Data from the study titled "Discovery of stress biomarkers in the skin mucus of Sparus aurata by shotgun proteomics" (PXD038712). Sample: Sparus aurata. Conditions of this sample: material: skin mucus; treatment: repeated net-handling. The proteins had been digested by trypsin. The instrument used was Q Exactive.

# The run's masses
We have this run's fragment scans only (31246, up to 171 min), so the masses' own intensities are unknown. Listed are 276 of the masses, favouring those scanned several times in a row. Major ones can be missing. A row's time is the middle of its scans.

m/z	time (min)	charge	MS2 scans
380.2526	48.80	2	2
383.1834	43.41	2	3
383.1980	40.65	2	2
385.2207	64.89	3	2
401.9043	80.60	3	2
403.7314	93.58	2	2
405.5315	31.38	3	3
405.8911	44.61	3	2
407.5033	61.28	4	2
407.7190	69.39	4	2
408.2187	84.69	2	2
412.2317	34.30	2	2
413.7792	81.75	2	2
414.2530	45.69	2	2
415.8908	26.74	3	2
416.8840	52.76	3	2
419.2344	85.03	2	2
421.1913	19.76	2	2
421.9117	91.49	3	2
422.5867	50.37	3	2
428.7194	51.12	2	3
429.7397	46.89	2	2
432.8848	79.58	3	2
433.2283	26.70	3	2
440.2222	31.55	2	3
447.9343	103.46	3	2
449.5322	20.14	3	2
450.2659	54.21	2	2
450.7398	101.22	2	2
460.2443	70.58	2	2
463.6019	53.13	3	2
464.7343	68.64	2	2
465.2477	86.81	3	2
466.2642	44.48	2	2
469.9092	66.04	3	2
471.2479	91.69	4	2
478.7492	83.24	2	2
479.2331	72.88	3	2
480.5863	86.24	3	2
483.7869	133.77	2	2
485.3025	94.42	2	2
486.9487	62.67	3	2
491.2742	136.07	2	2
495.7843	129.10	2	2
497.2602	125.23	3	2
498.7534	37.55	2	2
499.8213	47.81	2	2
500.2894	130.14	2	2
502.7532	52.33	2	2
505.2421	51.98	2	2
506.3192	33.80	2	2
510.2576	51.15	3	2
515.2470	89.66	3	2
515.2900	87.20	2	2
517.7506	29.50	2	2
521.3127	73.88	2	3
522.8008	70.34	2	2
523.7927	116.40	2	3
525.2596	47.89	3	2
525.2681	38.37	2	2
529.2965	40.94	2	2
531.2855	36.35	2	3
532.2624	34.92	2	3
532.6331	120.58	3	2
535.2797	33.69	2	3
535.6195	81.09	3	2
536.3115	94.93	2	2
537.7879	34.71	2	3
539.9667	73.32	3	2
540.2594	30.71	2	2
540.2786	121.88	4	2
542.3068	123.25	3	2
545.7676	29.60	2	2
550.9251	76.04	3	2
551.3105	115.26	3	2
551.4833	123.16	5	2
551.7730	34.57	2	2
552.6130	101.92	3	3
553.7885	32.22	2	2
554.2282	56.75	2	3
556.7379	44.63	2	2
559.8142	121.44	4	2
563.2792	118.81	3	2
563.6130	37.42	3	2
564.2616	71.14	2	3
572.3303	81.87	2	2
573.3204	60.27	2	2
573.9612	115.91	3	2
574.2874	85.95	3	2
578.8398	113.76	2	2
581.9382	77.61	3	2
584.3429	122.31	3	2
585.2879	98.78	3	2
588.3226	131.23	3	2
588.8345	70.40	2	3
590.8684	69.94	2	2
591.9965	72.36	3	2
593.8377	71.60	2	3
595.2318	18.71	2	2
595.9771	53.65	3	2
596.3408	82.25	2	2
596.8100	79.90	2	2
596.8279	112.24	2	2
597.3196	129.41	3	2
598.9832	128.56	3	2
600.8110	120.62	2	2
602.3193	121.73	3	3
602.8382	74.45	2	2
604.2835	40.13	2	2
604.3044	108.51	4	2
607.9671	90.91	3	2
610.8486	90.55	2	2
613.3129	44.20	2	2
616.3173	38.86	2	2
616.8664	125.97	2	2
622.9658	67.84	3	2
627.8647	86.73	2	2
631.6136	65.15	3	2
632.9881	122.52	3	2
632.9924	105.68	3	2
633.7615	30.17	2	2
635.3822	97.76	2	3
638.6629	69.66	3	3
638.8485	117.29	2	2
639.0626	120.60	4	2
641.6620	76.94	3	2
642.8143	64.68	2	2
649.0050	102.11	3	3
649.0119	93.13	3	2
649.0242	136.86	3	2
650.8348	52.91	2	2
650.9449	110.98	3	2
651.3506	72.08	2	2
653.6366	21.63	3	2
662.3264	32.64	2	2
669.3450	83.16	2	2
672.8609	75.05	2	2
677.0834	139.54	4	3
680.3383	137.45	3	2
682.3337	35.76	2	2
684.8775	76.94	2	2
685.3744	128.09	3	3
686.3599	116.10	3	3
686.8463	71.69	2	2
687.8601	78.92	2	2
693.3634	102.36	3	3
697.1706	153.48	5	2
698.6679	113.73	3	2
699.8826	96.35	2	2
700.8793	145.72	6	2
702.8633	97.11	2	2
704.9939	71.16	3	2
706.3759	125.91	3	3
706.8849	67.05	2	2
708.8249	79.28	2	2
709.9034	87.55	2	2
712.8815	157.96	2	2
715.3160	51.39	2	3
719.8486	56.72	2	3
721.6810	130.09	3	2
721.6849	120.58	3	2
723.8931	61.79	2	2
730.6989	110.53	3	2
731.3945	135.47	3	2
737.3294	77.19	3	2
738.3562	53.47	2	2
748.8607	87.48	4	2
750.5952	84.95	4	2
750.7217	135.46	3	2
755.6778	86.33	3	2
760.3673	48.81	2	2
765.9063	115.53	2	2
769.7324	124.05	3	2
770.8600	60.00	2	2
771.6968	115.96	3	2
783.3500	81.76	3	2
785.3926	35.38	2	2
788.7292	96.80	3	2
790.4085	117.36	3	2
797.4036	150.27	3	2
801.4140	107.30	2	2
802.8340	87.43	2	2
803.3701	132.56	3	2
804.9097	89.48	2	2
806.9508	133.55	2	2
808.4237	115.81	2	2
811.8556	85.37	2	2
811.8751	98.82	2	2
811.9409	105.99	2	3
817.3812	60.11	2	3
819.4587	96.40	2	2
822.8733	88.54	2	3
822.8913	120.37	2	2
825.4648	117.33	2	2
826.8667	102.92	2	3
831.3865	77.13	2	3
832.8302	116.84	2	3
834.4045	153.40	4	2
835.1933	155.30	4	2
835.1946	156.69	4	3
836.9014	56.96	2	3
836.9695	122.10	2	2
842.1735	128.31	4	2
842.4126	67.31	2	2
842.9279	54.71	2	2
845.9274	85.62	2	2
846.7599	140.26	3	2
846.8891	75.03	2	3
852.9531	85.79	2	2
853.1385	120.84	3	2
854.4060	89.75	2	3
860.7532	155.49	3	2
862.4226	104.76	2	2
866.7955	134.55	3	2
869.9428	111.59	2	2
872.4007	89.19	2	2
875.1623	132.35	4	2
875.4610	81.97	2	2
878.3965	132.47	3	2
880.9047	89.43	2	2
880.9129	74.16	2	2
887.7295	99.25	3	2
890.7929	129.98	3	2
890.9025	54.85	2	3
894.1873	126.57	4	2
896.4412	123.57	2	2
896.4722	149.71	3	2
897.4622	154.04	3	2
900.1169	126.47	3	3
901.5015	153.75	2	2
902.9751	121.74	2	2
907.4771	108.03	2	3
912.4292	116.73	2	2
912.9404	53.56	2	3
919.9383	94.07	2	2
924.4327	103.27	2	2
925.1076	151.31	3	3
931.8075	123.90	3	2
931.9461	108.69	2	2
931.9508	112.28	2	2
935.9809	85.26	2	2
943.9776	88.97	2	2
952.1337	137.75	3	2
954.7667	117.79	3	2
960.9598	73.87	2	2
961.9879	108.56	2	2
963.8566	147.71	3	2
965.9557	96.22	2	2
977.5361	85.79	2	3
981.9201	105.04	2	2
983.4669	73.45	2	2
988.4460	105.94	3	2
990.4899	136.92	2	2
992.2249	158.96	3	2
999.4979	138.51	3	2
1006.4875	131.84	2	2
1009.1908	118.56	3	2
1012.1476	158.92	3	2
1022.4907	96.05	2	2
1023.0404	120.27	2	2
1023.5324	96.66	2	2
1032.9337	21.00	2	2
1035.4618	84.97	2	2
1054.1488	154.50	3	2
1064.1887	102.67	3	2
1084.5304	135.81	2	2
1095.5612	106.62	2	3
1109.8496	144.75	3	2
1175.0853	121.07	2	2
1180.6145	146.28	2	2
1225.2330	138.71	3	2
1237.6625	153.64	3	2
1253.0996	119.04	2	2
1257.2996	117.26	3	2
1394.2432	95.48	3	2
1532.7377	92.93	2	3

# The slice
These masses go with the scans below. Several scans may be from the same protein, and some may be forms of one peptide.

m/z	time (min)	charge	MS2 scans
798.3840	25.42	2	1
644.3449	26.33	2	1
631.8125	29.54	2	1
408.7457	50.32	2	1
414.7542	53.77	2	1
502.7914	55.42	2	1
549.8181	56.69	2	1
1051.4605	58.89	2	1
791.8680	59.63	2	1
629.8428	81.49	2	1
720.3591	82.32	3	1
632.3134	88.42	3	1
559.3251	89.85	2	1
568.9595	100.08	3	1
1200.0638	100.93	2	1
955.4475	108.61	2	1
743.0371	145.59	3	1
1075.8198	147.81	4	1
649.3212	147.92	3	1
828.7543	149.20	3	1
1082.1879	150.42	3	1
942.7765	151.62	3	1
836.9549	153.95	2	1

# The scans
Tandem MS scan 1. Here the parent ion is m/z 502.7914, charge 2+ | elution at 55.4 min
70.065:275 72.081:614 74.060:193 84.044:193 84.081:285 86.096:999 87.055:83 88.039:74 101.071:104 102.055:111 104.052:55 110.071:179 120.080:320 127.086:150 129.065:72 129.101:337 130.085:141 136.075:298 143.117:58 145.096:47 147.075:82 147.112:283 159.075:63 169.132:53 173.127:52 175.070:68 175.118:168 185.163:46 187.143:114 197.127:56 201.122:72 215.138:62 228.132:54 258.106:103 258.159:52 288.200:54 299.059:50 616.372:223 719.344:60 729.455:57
Likeliest peptide: SSTINTILR (99%)
Peak identities: L/I immonium (86.096), y5 (616.372), T immonium (74.060), y1 (175.118), b3-H2O (258.106), N immonium (87.055), a2 (147.075), b2 (175.070), y6 (729.455), y2 (288.200)

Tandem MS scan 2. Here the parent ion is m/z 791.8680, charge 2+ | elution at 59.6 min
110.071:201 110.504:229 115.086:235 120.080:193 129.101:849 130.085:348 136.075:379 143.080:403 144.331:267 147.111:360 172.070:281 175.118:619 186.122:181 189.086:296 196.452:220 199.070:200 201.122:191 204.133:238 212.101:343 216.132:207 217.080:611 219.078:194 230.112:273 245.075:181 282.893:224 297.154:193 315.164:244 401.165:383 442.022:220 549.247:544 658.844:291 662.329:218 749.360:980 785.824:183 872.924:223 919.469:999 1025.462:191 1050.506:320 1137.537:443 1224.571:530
Likeliest peptide: AASESSMGISLSEEGK (99%)
Peak identities: y9 (919.469), y7 (749.360), y1-H2O (129.101), SE internal (217.080), y5 (549.247), y12 (1224.571), y11 (1137.537), b2 (143.080), y1 (147.111), y1-NH3 (130.085), b3-H2O (212.101), y10 (1050.506), SE-CO internal (189.086), b3 (230.112), y3-H2O (315.164), y2 (204.133), a2 (115.086), y6 (662.329), SE-H2O internal (199.070), SM internal (219.078), IS internal (201.122), y2-H2O (186.122)

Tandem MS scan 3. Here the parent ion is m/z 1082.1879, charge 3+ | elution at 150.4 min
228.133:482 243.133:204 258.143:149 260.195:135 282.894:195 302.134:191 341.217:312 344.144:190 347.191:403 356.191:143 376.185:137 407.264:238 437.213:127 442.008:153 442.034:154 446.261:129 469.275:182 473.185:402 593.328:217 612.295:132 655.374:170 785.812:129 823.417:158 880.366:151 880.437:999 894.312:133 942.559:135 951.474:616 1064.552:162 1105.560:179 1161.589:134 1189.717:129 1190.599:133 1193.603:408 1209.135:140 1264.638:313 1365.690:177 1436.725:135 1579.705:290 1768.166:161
Likeliest peptide: LNLQSVTEQSSMDDFLATAELAGTEFVAEK (99%)
Peak identities: y8 (880.437), y9 (951.474), b2 (228.133), y11 (1193.603), y3 (347.191), y12 (1264.638), b3 (341.217), y5 (593.328), EL internal (243.133), TAE internal (302.134), b4 (469.275), y13 (1365.690), b6 (655.374), y10 (1064.552), y7 (823.417), y2-H2O (258.143), NLQ internal (356.191), DFL internal (376.185), y14 (1436.725), y4 (446.261)

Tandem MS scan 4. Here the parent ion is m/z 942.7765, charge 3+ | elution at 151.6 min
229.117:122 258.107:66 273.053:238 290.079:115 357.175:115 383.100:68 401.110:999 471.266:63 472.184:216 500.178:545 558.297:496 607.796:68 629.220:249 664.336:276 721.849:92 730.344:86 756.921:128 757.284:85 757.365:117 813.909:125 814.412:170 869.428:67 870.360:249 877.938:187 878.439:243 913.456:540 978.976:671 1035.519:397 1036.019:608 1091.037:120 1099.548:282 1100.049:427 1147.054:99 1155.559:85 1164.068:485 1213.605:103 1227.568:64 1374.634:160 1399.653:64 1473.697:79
Likeliest peptide: C(+39.99)EQVEQLMAQLADLAARGEGDSPQAR (75%); else something else (25%)
Peak identities: b3 (401.110), y19^2 (978.976), y20^2 13C (1036.019), b4 (500.178), y18^2 (913.456), y5 (558.297), y22^2 (1164.068), y21^2 13C (1100.049), y20^2 (1035.519), y21^2 (1099.548), y13^2 (664.336), b5 (629.220), b7 (870.360), y17^2 13C (878.439), b2 (273.053), a4 (472.184), y17^2 (877.938), y16^2 13C (814.412), y16^2 (813.909), VE internal (229.117), y21-NH3^2 (1091.037), y15^2 (757.365), EQV internal (357.175), y23^2 (1213.605), y14^2 (721.849), y7 (730.344), b6 (757.284), y22-NH3^2 (1155.559), b3-H2O (383.100), y12^2 (607.796), y17-NH3^2 (869.428), EQ internal (258.107), y4 (471.266)

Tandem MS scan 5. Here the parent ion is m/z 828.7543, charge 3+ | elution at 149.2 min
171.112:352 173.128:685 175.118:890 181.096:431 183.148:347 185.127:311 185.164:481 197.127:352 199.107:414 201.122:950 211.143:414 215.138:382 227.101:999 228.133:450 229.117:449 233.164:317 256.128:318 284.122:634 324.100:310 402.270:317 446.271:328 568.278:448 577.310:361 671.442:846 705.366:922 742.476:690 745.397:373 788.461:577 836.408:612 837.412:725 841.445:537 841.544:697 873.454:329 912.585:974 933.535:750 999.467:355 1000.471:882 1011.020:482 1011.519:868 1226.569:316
Likeliest peptide: YC(+57.02)TFNDDIQGTASVAVAGVIAALK (90%)
Peak identities: y10 (912.585), y7 (671.442), y9 (841.544), y8 (742.476), y4 (402.270), b2 (324.100)

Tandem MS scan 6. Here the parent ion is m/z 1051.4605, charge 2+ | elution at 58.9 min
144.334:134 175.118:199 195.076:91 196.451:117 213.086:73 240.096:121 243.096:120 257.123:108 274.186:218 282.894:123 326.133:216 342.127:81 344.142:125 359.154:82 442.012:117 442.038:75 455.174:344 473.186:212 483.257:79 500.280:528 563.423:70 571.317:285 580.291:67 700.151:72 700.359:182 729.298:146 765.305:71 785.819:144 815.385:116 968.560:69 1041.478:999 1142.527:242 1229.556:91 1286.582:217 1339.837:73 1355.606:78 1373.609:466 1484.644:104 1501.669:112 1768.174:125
Likeliest peptide: (+42.01)-AETEQQSGSTPEDEAPEVR (99%)
Peak identities: y9 (1041.478), y4 (500.280), y13 (1373.609), b4-H2O (455.174), y5 (571.317), y10 (1142.527), y2 (274.186), y12 (1286.582), b3-H2O (326.133), b4 (473.186), y1 (175.118), y6 (700.359), b6 (729.298), b3 (344.142), b2 (243.096), y7 (815.385), y14 (1501.669), QQ internal (257.123), y14-NH3 (1484.644), y11 (1229.556), TEQ internal (359.154), PED internal (342.127), y4-NH3 (483.257), y13-H2O (1355.606)

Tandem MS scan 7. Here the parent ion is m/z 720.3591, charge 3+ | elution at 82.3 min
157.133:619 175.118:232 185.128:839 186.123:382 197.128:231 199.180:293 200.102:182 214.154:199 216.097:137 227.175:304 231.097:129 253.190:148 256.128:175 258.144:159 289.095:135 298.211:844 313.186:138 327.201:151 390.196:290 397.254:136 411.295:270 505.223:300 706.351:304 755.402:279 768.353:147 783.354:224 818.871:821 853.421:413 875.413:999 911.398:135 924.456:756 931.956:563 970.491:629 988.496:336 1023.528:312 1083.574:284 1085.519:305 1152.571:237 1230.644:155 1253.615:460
Likeliest peptide: QLAQC(+57.02)QEAFLSQTQEHLK (90%)
Peak identities: y8 (970.491), y9 (1083.574), y6 (755.402), a2 (214.154), y10 (1230.644), b3 (313.186), y3 (397.254), b8-H2O (911.398)
Probably co-isolated: GKTEVAFGTMLER, charge 2, m/z 719.87; its peaks: y1 (175.118), b2 (186.123), y6 (706.351), y7 (853.421), y8 (924.456), y9 (1023.528), y10 (1152.571), y11 (1253.615)

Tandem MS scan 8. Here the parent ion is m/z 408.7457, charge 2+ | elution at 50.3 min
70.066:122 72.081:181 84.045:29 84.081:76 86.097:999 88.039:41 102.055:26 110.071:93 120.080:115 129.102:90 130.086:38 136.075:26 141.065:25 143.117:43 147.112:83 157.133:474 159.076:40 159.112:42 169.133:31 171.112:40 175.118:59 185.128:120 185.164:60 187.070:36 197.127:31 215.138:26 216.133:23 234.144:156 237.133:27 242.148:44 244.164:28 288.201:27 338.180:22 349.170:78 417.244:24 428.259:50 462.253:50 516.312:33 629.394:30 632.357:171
Likeliest peptide: ALGLIDSK (99%)
Peak identities: L/I immonium (86.097), a2 (157.133), y6 (632.357), y2 (234.144), b2 (185.128), y1-H2O (129.102), y1 (147.112), y3 (349.170), K-NH3 immonium (84.081), y4 (462.253), b3 (242.148), LG-CO internal (143.117), D immonium (88.039), LG internal (171.112), y1-NH3 (130.086), y2-H2O (216.133)

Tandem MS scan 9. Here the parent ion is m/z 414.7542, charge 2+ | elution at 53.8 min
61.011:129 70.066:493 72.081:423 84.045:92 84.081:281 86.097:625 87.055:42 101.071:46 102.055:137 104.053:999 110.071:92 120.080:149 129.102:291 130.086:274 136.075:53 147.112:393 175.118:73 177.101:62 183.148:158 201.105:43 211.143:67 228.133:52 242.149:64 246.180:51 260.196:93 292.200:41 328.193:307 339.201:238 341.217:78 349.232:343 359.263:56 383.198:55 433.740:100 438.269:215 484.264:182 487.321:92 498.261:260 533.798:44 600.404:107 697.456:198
Likeliest peptide: MPIQVIK (99%)
Peak identities: M immonium (104.053), L/I immonium (86.097), P immonium (70.066), V immonium (72.081), y1 (147.112), y6^2 (349.232), y1-H2O (129.102), K-NH3 immonium (84.081), y1-NH3 (130.086), PIQ internal (339.201), PIQV internal (438.269), y6 (697.456), PI-CO internal (183.148), y5 (600.404), y2 (260.196), Q-NH3 immonium (84.045), y4 (487.321), IQV internal (341.217), PI internal (211.143), IQ internal (242.149), y3 (359.263), QV internal (228.133), Q immonium (101.071), a2 (201.105)

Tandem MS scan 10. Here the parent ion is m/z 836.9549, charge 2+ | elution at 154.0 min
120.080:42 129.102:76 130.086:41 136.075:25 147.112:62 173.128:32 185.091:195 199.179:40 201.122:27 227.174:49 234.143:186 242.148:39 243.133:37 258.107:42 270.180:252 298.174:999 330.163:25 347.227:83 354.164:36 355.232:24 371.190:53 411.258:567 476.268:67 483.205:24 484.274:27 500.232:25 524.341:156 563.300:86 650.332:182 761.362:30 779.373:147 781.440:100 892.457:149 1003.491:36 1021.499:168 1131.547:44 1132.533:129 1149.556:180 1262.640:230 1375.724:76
Likeliest peptide: (+42.01)-AALLLQELESSEISK (99%)
Peak identities: b3 (298.174), b4 (411.258), a3 (270.180), y11 (1262.640), b2 (185.091), y2 (234.143), y6 (650.332), y10 (1149.556), y9 (1021.499), b5 (524.341), y8 (892.457), y7 (779.373), y10-NH3 (1132.533), b7 (781.440), y5 (563.300), y3 (347.227), y1-H2O (129.102), y12 (1375.724), y4 (476.268), y1 (147.112), LQE internal (371.190), LL internal (227.174), y10-H2O (1131.547), QE internal (258.107), y1-NH3 (130.086), LL-CO internal (199.179), LQ internal (242.148), EL internal (243.133), y9-H2O (1003.491), IS-CO internal (173.128), y7-H2O (761.362), LLQE internal (484.274), IS internal (201.122), QELE internal (500.232), LES internal (330.163), LLQ internal (355.232)

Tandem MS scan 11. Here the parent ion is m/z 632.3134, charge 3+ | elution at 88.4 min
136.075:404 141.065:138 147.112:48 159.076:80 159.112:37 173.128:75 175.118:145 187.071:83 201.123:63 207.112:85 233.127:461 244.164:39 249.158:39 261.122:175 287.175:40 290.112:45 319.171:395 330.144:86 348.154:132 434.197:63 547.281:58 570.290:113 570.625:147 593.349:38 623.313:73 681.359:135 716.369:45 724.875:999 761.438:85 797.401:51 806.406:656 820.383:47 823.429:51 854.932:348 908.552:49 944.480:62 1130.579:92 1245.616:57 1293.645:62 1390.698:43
Likeliest peptide: ADPYSVPARDYLIDGSR (99%)
Peak identities: y13^2 (724.875), y14^2 (806.406), PY-CO internal (233.127), Y immonium (136.075), y3 (319.171), y15^2 (854.932), PY internal (261.122), y15^3 13C (570.625), y1 (175.118), y12^2 (681.359), PYS internal (348.154), y15^3 (570.290), PYS-H2O internal (330.144), b2 (187.071), a2 (159.076), y11-NH3^2 (623.313), y4 (434.197), y5 (547.281), y11-NH3 (1245.616), y14-H2O^2 (797.401), y7 (823.429), PARDYL internal (716.369)

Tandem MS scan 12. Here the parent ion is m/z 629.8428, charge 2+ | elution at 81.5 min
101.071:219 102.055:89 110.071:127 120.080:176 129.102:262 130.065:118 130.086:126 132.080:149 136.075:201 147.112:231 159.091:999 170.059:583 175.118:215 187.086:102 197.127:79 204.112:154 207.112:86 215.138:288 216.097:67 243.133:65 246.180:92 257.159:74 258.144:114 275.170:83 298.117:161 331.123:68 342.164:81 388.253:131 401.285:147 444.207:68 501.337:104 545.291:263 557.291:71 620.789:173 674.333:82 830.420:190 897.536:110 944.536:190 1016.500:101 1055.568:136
Likeliest peptide: WQDSQLLLQK (99%)
Peak identities: W immonium (159.091), y1-H2O (129.102), y1 (147.112), Q immonium (101.071), y8 (944.536), b2-NH3 (298.117), y9-NH3 (1055.568), y3 (388.253), y1-NH3 (130.086), y2-NH3 (258.144), y4 (501.337), y2 (275.170), y2-H2O (257.159), QDS internal (331.123), DSQL internal (444.207)

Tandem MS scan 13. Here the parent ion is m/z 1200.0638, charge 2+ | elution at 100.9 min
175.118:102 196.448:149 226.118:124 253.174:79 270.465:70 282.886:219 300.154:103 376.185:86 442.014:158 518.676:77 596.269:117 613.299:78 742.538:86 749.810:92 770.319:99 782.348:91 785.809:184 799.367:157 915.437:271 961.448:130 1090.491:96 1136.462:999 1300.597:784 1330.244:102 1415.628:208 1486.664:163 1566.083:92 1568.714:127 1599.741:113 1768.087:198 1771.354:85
Likeliest peptide: IDAAQNWLADPNSSPEGEENIK at M+1 (90%)
Peak identities: y12 (1300.597), y8 (915.437), y13 (1415.628), y14 (1486.664), b7 (799.367), b6-NH3 (596.269), y15 (1599.741), b3 (300.154), b7-NH3 (782.348), b6 (613.299)

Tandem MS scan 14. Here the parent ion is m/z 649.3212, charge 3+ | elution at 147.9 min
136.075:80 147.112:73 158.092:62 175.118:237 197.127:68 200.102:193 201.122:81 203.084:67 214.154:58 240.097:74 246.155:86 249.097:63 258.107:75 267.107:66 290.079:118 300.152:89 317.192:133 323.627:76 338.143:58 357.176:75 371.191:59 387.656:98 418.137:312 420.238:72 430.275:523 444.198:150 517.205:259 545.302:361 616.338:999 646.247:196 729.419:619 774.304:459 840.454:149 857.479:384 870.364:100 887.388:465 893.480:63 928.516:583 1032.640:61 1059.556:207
Likeliest peptide: C(+57.02)EQVEQLMAQLADLAAR (99%)
Peak identities: y6 (616.338), y7 (729.419), y9 (928.516), y4 (430.275), b7 (887.388), b6 (774.304), y8 (857.479), y5 (545.302), b3 (418.137), b4 (517.205), y1 (175.118), y10 (1059.556), b5 (646.247), AQ internal (200.102), y8-NH3 (840.454), y3 (317.192), b2 (290.079), b7-NH3 (870.364), LAD internal (300.152), y2 (246.155), EQV internal (357.176), EQ internal (258.107), EQ-H2O internal (240.097), y8-H2O^2 (420.238), MA internal (203.084), y1-NH3 (158.092), EQL internal (371.191)

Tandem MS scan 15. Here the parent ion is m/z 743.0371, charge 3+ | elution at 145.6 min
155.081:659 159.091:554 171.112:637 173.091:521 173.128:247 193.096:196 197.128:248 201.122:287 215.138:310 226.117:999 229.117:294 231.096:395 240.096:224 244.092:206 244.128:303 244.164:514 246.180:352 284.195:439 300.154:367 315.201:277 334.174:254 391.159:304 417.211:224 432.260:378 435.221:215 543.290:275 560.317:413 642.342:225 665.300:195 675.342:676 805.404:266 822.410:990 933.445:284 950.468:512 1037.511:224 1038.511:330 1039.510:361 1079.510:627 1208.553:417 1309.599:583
Likeliest peptide: ATAVELGYLTEEQFDQWVK (99%)
Peak identities: b3-H2O (226.117), y6 (822.410), y5 (675.342), b2-H2O (155.081), AV internal (171.112), y8 (1079.510), y10 (1309.599), W immonium (159.091), b2 (173.091), y7 (950.468), y9 (1208.553), y4 (560.317), TE internal (231.096), y3 (432.260), AVE internal (300.154), y2 (246.180), LT internal (215.138), QFD internal (391.159), b3 (244.128), VE internal (229.117), VE-CO internal (201.122), y7-NH3 (933.445), y4-NH3 (543.290), b8 (805.404), LGY internal (334.174), LT-H2O internal (197.128), b7 (642.342), GYLT internal (435.221), DQ internal (244.092)

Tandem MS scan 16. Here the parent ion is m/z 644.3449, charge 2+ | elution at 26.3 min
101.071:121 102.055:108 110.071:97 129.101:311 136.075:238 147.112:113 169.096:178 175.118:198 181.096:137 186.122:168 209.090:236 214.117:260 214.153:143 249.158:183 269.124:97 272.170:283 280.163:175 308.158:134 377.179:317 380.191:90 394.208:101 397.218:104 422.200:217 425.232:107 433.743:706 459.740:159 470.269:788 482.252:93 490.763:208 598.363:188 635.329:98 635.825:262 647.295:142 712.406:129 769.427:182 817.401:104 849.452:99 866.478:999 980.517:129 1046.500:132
Likeliest peptide: (-17.03)-QPVNPGNKPTPR (99%)
Peak identities: y8 (866.478), y4 (470.269), y8^2 (433.743), y2 (272.170), prec-NH3^2 (635.825), VN internal (214.117), b2 (209.090), b4 (422.200), y9^2 (490.763), y1 (175.118), y5 (598.363), y7 (769.427), a3 (280.163), VN-CO internal (186.122), a2 (181.096), b3 (308.158), y9 (980.517), y6 (712.406), Q immonium (101.071), y8-NH3^2 (425.232), PGNK internal (397.218), a4 (394.208), y8-NH3 (849.452), prec-H2O^2 (635.329), NPG internal (269.124), y9-NH3^2 (482.252)

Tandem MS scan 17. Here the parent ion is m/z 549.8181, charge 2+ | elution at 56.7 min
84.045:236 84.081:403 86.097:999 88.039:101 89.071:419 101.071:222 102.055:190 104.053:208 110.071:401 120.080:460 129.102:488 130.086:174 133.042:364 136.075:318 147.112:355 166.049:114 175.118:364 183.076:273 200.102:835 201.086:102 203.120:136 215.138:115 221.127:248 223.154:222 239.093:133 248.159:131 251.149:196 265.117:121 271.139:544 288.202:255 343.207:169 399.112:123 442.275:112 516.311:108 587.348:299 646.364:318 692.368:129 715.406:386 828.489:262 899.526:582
Likeliest peptide: AQALQAVELR (99%)
Peak identities: L/I immonium (86.097), b2 (200.102), y8 (899.526), b3 (271.139), y6 (715.406), y1 (175.118), y5 (587.348), b2-NH3 (183.076), y7 (828.489), y2 (288.202), E-H2O immonium (84.045), Q immonium (101.071), E immonium (102.055), y4 (516.311)

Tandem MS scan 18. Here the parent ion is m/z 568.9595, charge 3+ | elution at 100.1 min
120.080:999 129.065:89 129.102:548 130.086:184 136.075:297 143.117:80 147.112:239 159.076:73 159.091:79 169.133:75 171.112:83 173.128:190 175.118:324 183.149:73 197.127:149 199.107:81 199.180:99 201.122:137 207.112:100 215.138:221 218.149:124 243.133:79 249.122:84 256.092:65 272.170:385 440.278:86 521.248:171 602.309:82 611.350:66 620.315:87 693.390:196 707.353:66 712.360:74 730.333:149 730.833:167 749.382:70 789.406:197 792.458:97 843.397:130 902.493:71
Likeliest peptide: KSETVGFIMDHLEAK (90%)
Peak identities: F immonium (120.080), y1-H2O (129.102), y1 (147.112), y1-NH3 (130.086), y2-NH3 (201.122), y7 (843.397), y2 (218.149), b6 (602.309), b2-NH3 (199.107), y6 (712.360), b7 (749.382)

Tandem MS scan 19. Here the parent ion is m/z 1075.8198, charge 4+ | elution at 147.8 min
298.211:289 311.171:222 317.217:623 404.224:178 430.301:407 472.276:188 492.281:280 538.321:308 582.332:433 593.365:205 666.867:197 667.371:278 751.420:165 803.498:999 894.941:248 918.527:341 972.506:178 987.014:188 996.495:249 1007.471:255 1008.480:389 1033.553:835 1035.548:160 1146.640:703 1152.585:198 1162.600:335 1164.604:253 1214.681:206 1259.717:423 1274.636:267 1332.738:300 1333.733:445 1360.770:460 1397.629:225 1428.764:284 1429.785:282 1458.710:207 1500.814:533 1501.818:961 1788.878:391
Likeliest peptide: LALYTAC(+57.02)GGVRPQQC(+57.02)LPVLLDVGTDNQTLLDDPLYIGLK (90%)
Peak identities: y7 (803.498), y9 (1033.553), y10 (1146.640), y3 (317.217), y12 (1360.770), y11 (1259.717), y4 (430.301), b16 (1788.878), y8 (918.527), b11 (1162.600), PVLLD internal (538.321), b3 (298.211), b16^2 (894.941), y5 (593.365)

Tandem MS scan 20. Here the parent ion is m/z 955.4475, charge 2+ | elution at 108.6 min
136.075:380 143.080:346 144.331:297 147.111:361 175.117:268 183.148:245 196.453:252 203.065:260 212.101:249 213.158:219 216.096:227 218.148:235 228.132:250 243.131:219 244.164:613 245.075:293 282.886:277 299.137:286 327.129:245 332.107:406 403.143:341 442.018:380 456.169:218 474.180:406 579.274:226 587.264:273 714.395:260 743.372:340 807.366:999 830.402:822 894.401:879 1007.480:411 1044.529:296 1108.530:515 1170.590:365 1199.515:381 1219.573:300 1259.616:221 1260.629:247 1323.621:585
Likeliest peptide: AASDELSQTISPMVM(+15.99)DAK (95%); else AASDELSQTISPM(+15.99)VMDAK (5%)
Peak identities (first sequence): y7 (807.366), y8 (894.401), y8-CH4SO (830.402), y12 (1323.621), y10 (1108.530), y9 (1007.480), b5 (474.180), SDE internal (332.107), y1 (147.111), b2 (143.080), ASDE internal (403.143), y7-CH4SO (743.372), y11-NH3 (1219.573), y10-CH4SO (1044.529), DE internal (245.075), b6 (587.264), SD internal (203.065), b3-H2O (212.101), y12-CH4SO 13C (1260.629), b4-H2O (327.129), y2 (218.148), SQ internal (216.096), y5 (579.274), y12-CH4SO (1259.616), EL internal (243.131), b5-H2O (456.169)

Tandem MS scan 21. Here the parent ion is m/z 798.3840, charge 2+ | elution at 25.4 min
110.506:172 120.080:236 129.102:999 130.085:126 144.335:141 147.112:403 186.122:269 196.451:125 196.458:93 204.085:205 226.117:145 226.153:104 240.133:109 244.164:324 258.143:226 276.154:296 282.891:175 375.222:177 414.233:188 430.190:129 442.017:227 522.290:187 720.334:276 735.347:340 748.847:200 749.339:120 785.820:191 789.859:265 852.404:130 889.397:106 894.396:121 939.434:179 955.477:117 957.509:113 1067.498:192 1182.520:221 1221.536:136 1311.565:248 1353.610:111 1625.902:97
Likeliest peptide: VGKEDQSSNEFVEK (99%)
Peak identities: a2 (129.102), y1 (147.112), y2 (276.154), y12^2 (720.334), GK internal (186.122), prec-NH3^2 (789.859), y11 (1311.565), F immonium (120.080), y2-H2O (258.143), y10 (1182.520), y13^2 (748.847), y9 (1067.498), b4 (414.233), y4 (522.290), y8 (939.434), y3 (375.222), b11 (1221.536), y7 (852.404), GKED internal (430.190), y1-NH3 (130.085)

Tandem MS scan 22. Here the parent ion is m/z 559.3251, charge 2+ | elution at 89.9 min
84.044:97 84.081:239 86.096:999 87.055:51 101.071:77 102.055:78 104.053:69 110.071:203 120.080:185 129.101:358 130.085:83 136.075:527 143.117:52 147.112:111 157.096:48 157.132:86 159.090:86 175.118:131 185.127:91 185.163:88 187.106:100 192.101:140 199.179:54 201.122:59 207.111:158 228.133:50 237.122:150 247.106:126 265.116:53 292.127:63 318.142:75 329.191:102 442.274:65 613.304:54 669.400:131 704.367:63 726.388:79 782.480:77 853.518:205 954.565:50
Likeliest peptide: YTALNLIGPR (90%)
Peak identities: L/I immonium (86.096), Y immonium (136.075), y8 (853.518), a2 (237.122), y6 (669.400), y1 (175.118), b2-H2O (247.106), y3 (329.191), AL internal (185.127), AL-CO internal (157.132), y7 (782.480), b3-H2O (318.142), y4 (442.274), b2 (265.116), N immonium (87.055), LN internal (228.133), y9 (954.565)

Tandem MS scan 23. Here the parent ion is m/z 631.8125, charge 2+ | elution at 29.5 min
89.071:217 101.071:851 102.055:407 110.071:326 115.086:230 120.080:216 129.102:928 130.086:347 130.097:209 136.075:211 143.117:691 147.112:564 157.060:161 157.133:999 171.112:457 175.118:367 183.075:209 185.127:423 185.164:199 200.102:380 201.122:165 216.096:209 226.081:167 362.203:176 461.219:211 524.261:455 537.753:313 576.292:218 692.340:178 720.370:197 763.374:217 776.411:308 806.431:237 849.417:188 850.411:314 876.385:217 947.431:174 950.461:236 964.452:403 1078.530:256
Likeliest peptide: GLQNSAEDSTLK (99%)
Peak identities: y1-H2O (129.102), Q immonium (101.071), a2 (143.117), y1 (147.112), b2 (171.112), E immonium (102.055), y9 (964.452), y1-NH3 (130.086), y8 (850.411), y10-H2O^2 (537.753), y7 (763.374), y6 (692.340), y9-NH3 (947.431)
Probably co-isolated: AISSQTVDVNTK, charge 2, m/z 631.84; its peaks: b2 (185.127), y3 (362.203), y5 (576.292), y7 (776.411), y10 (1078.530)

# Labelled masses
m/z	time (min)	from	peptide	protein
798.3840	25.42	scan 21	VGKEDQSSNEFVEK	SNX2
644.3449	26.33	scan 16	(-17.03)-QPVNPGNKPTPR	TPR
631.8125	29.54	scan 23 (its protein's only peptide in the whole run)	GLQNSAEDSTLK	GLE1 (rests on one peptide)
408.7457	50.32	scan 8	ALGLIDSK	VCL
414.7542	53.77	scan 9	MPIQVIK	Fumarate hydratase, mitochondrial (A0A671VNF3)
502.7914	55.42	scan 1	SSTINTILR	LSG1
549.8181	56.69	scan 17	AQALQAVELR	TPR
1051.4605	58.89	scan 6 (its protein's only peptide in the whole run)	(+42.01)-AETEQQSGSTPEDEAPEVR	PTPA (rests on one peptide)
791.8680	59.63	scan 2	AASESSMGISLSEEGK	TPR
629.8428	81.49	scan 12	WQDSQLLLQK	SNX2
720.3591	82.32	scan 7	QLAQC(+57.02)QEAFLSQTQEHLK	TPR
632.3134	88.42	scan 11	ADPYSVPARDYLIDGSR	VCL
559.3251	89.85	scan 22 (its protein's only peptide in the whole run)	YTALNLIGPR	PDPR (rests on one peptide)
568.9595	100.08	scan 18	KSETVGFIMDHLEAK	ACSF2
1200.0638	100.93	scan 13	IDAAQNWLADPNSSPEGEENIK at M+1	VCL
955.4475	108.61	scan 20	AASDELSQTISPMVM(+15.99)DAK (site uncertain)	VCL
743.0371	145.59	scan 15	ATAVELGYLTEEQFDQWVK	Fumarate hydratase, mitochondrial (A0A671VNF3)
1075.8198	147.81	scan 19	LALYTAC(+57.02)GGVRPQQC(+57.02)LPVLLDVGTDNQTLLDDPLYIGLK	ME3
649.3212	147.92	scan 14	C(+57.02)EQVEQLMAQLADLAAR	VCL
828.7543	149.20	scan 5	YC(+57.02)TFNDDIQGTASVAVAGVIAALK	ME3
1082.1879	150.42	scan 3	LNLQSVTEQSSMDDFLATAELAGTEFVAEK	LSG1
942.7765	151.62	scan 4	C(+39.99)EQVEQLMAQLADLAARGEGDSPQAR (uncertain)	VCL, if the peptide is right
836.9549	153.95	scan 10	(+42.01)-AALLLQELESSEISK	TPR

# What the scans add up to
- Scans 1 and 3: 2 peptides of Large subunit GTPase 1 homolog (LSG1, A0A671Z3P3). These scans cover residues 48-77 and 367-375 of its 618 residues.
- Scans 2, 7, 10, 16 and 17: 5 peptides of Nucleoprotein TPR (TPR, A0A671WMD6). These scans cover residues 2-16, 60-77, 1060-1069, 1136-1151 and 1639-1650 of its 2277 residues.
- Scans 5 and 19: 2 peptides of Malic enzyme (ME3, A0A671V5N0). These scans cover residues 220-258 and 309-332 of its 615 residues.
- Scans 8, 11, 13, 14 and 20: 5 peptides of Vinculin (VCL, A0A671YIS2). These scans cover residues 97-113, 269-276, 388-409, 545-561 and 785-802 of its 1066 residues. Scan 4 may belong here too.
- Scans 9 and 15: 2 peptides of Fumarate hydratase, mitochondrial (FH, A0A671VNF3). These scans cover residues 77-83 and 473-491 of its 499 residues.
- Scans 12 and 21: 2 peptides of Sorting nexin-2 (SNX2, A0A671UT52). These scans cover residues 211-224 and 407-416 of its 513 residues.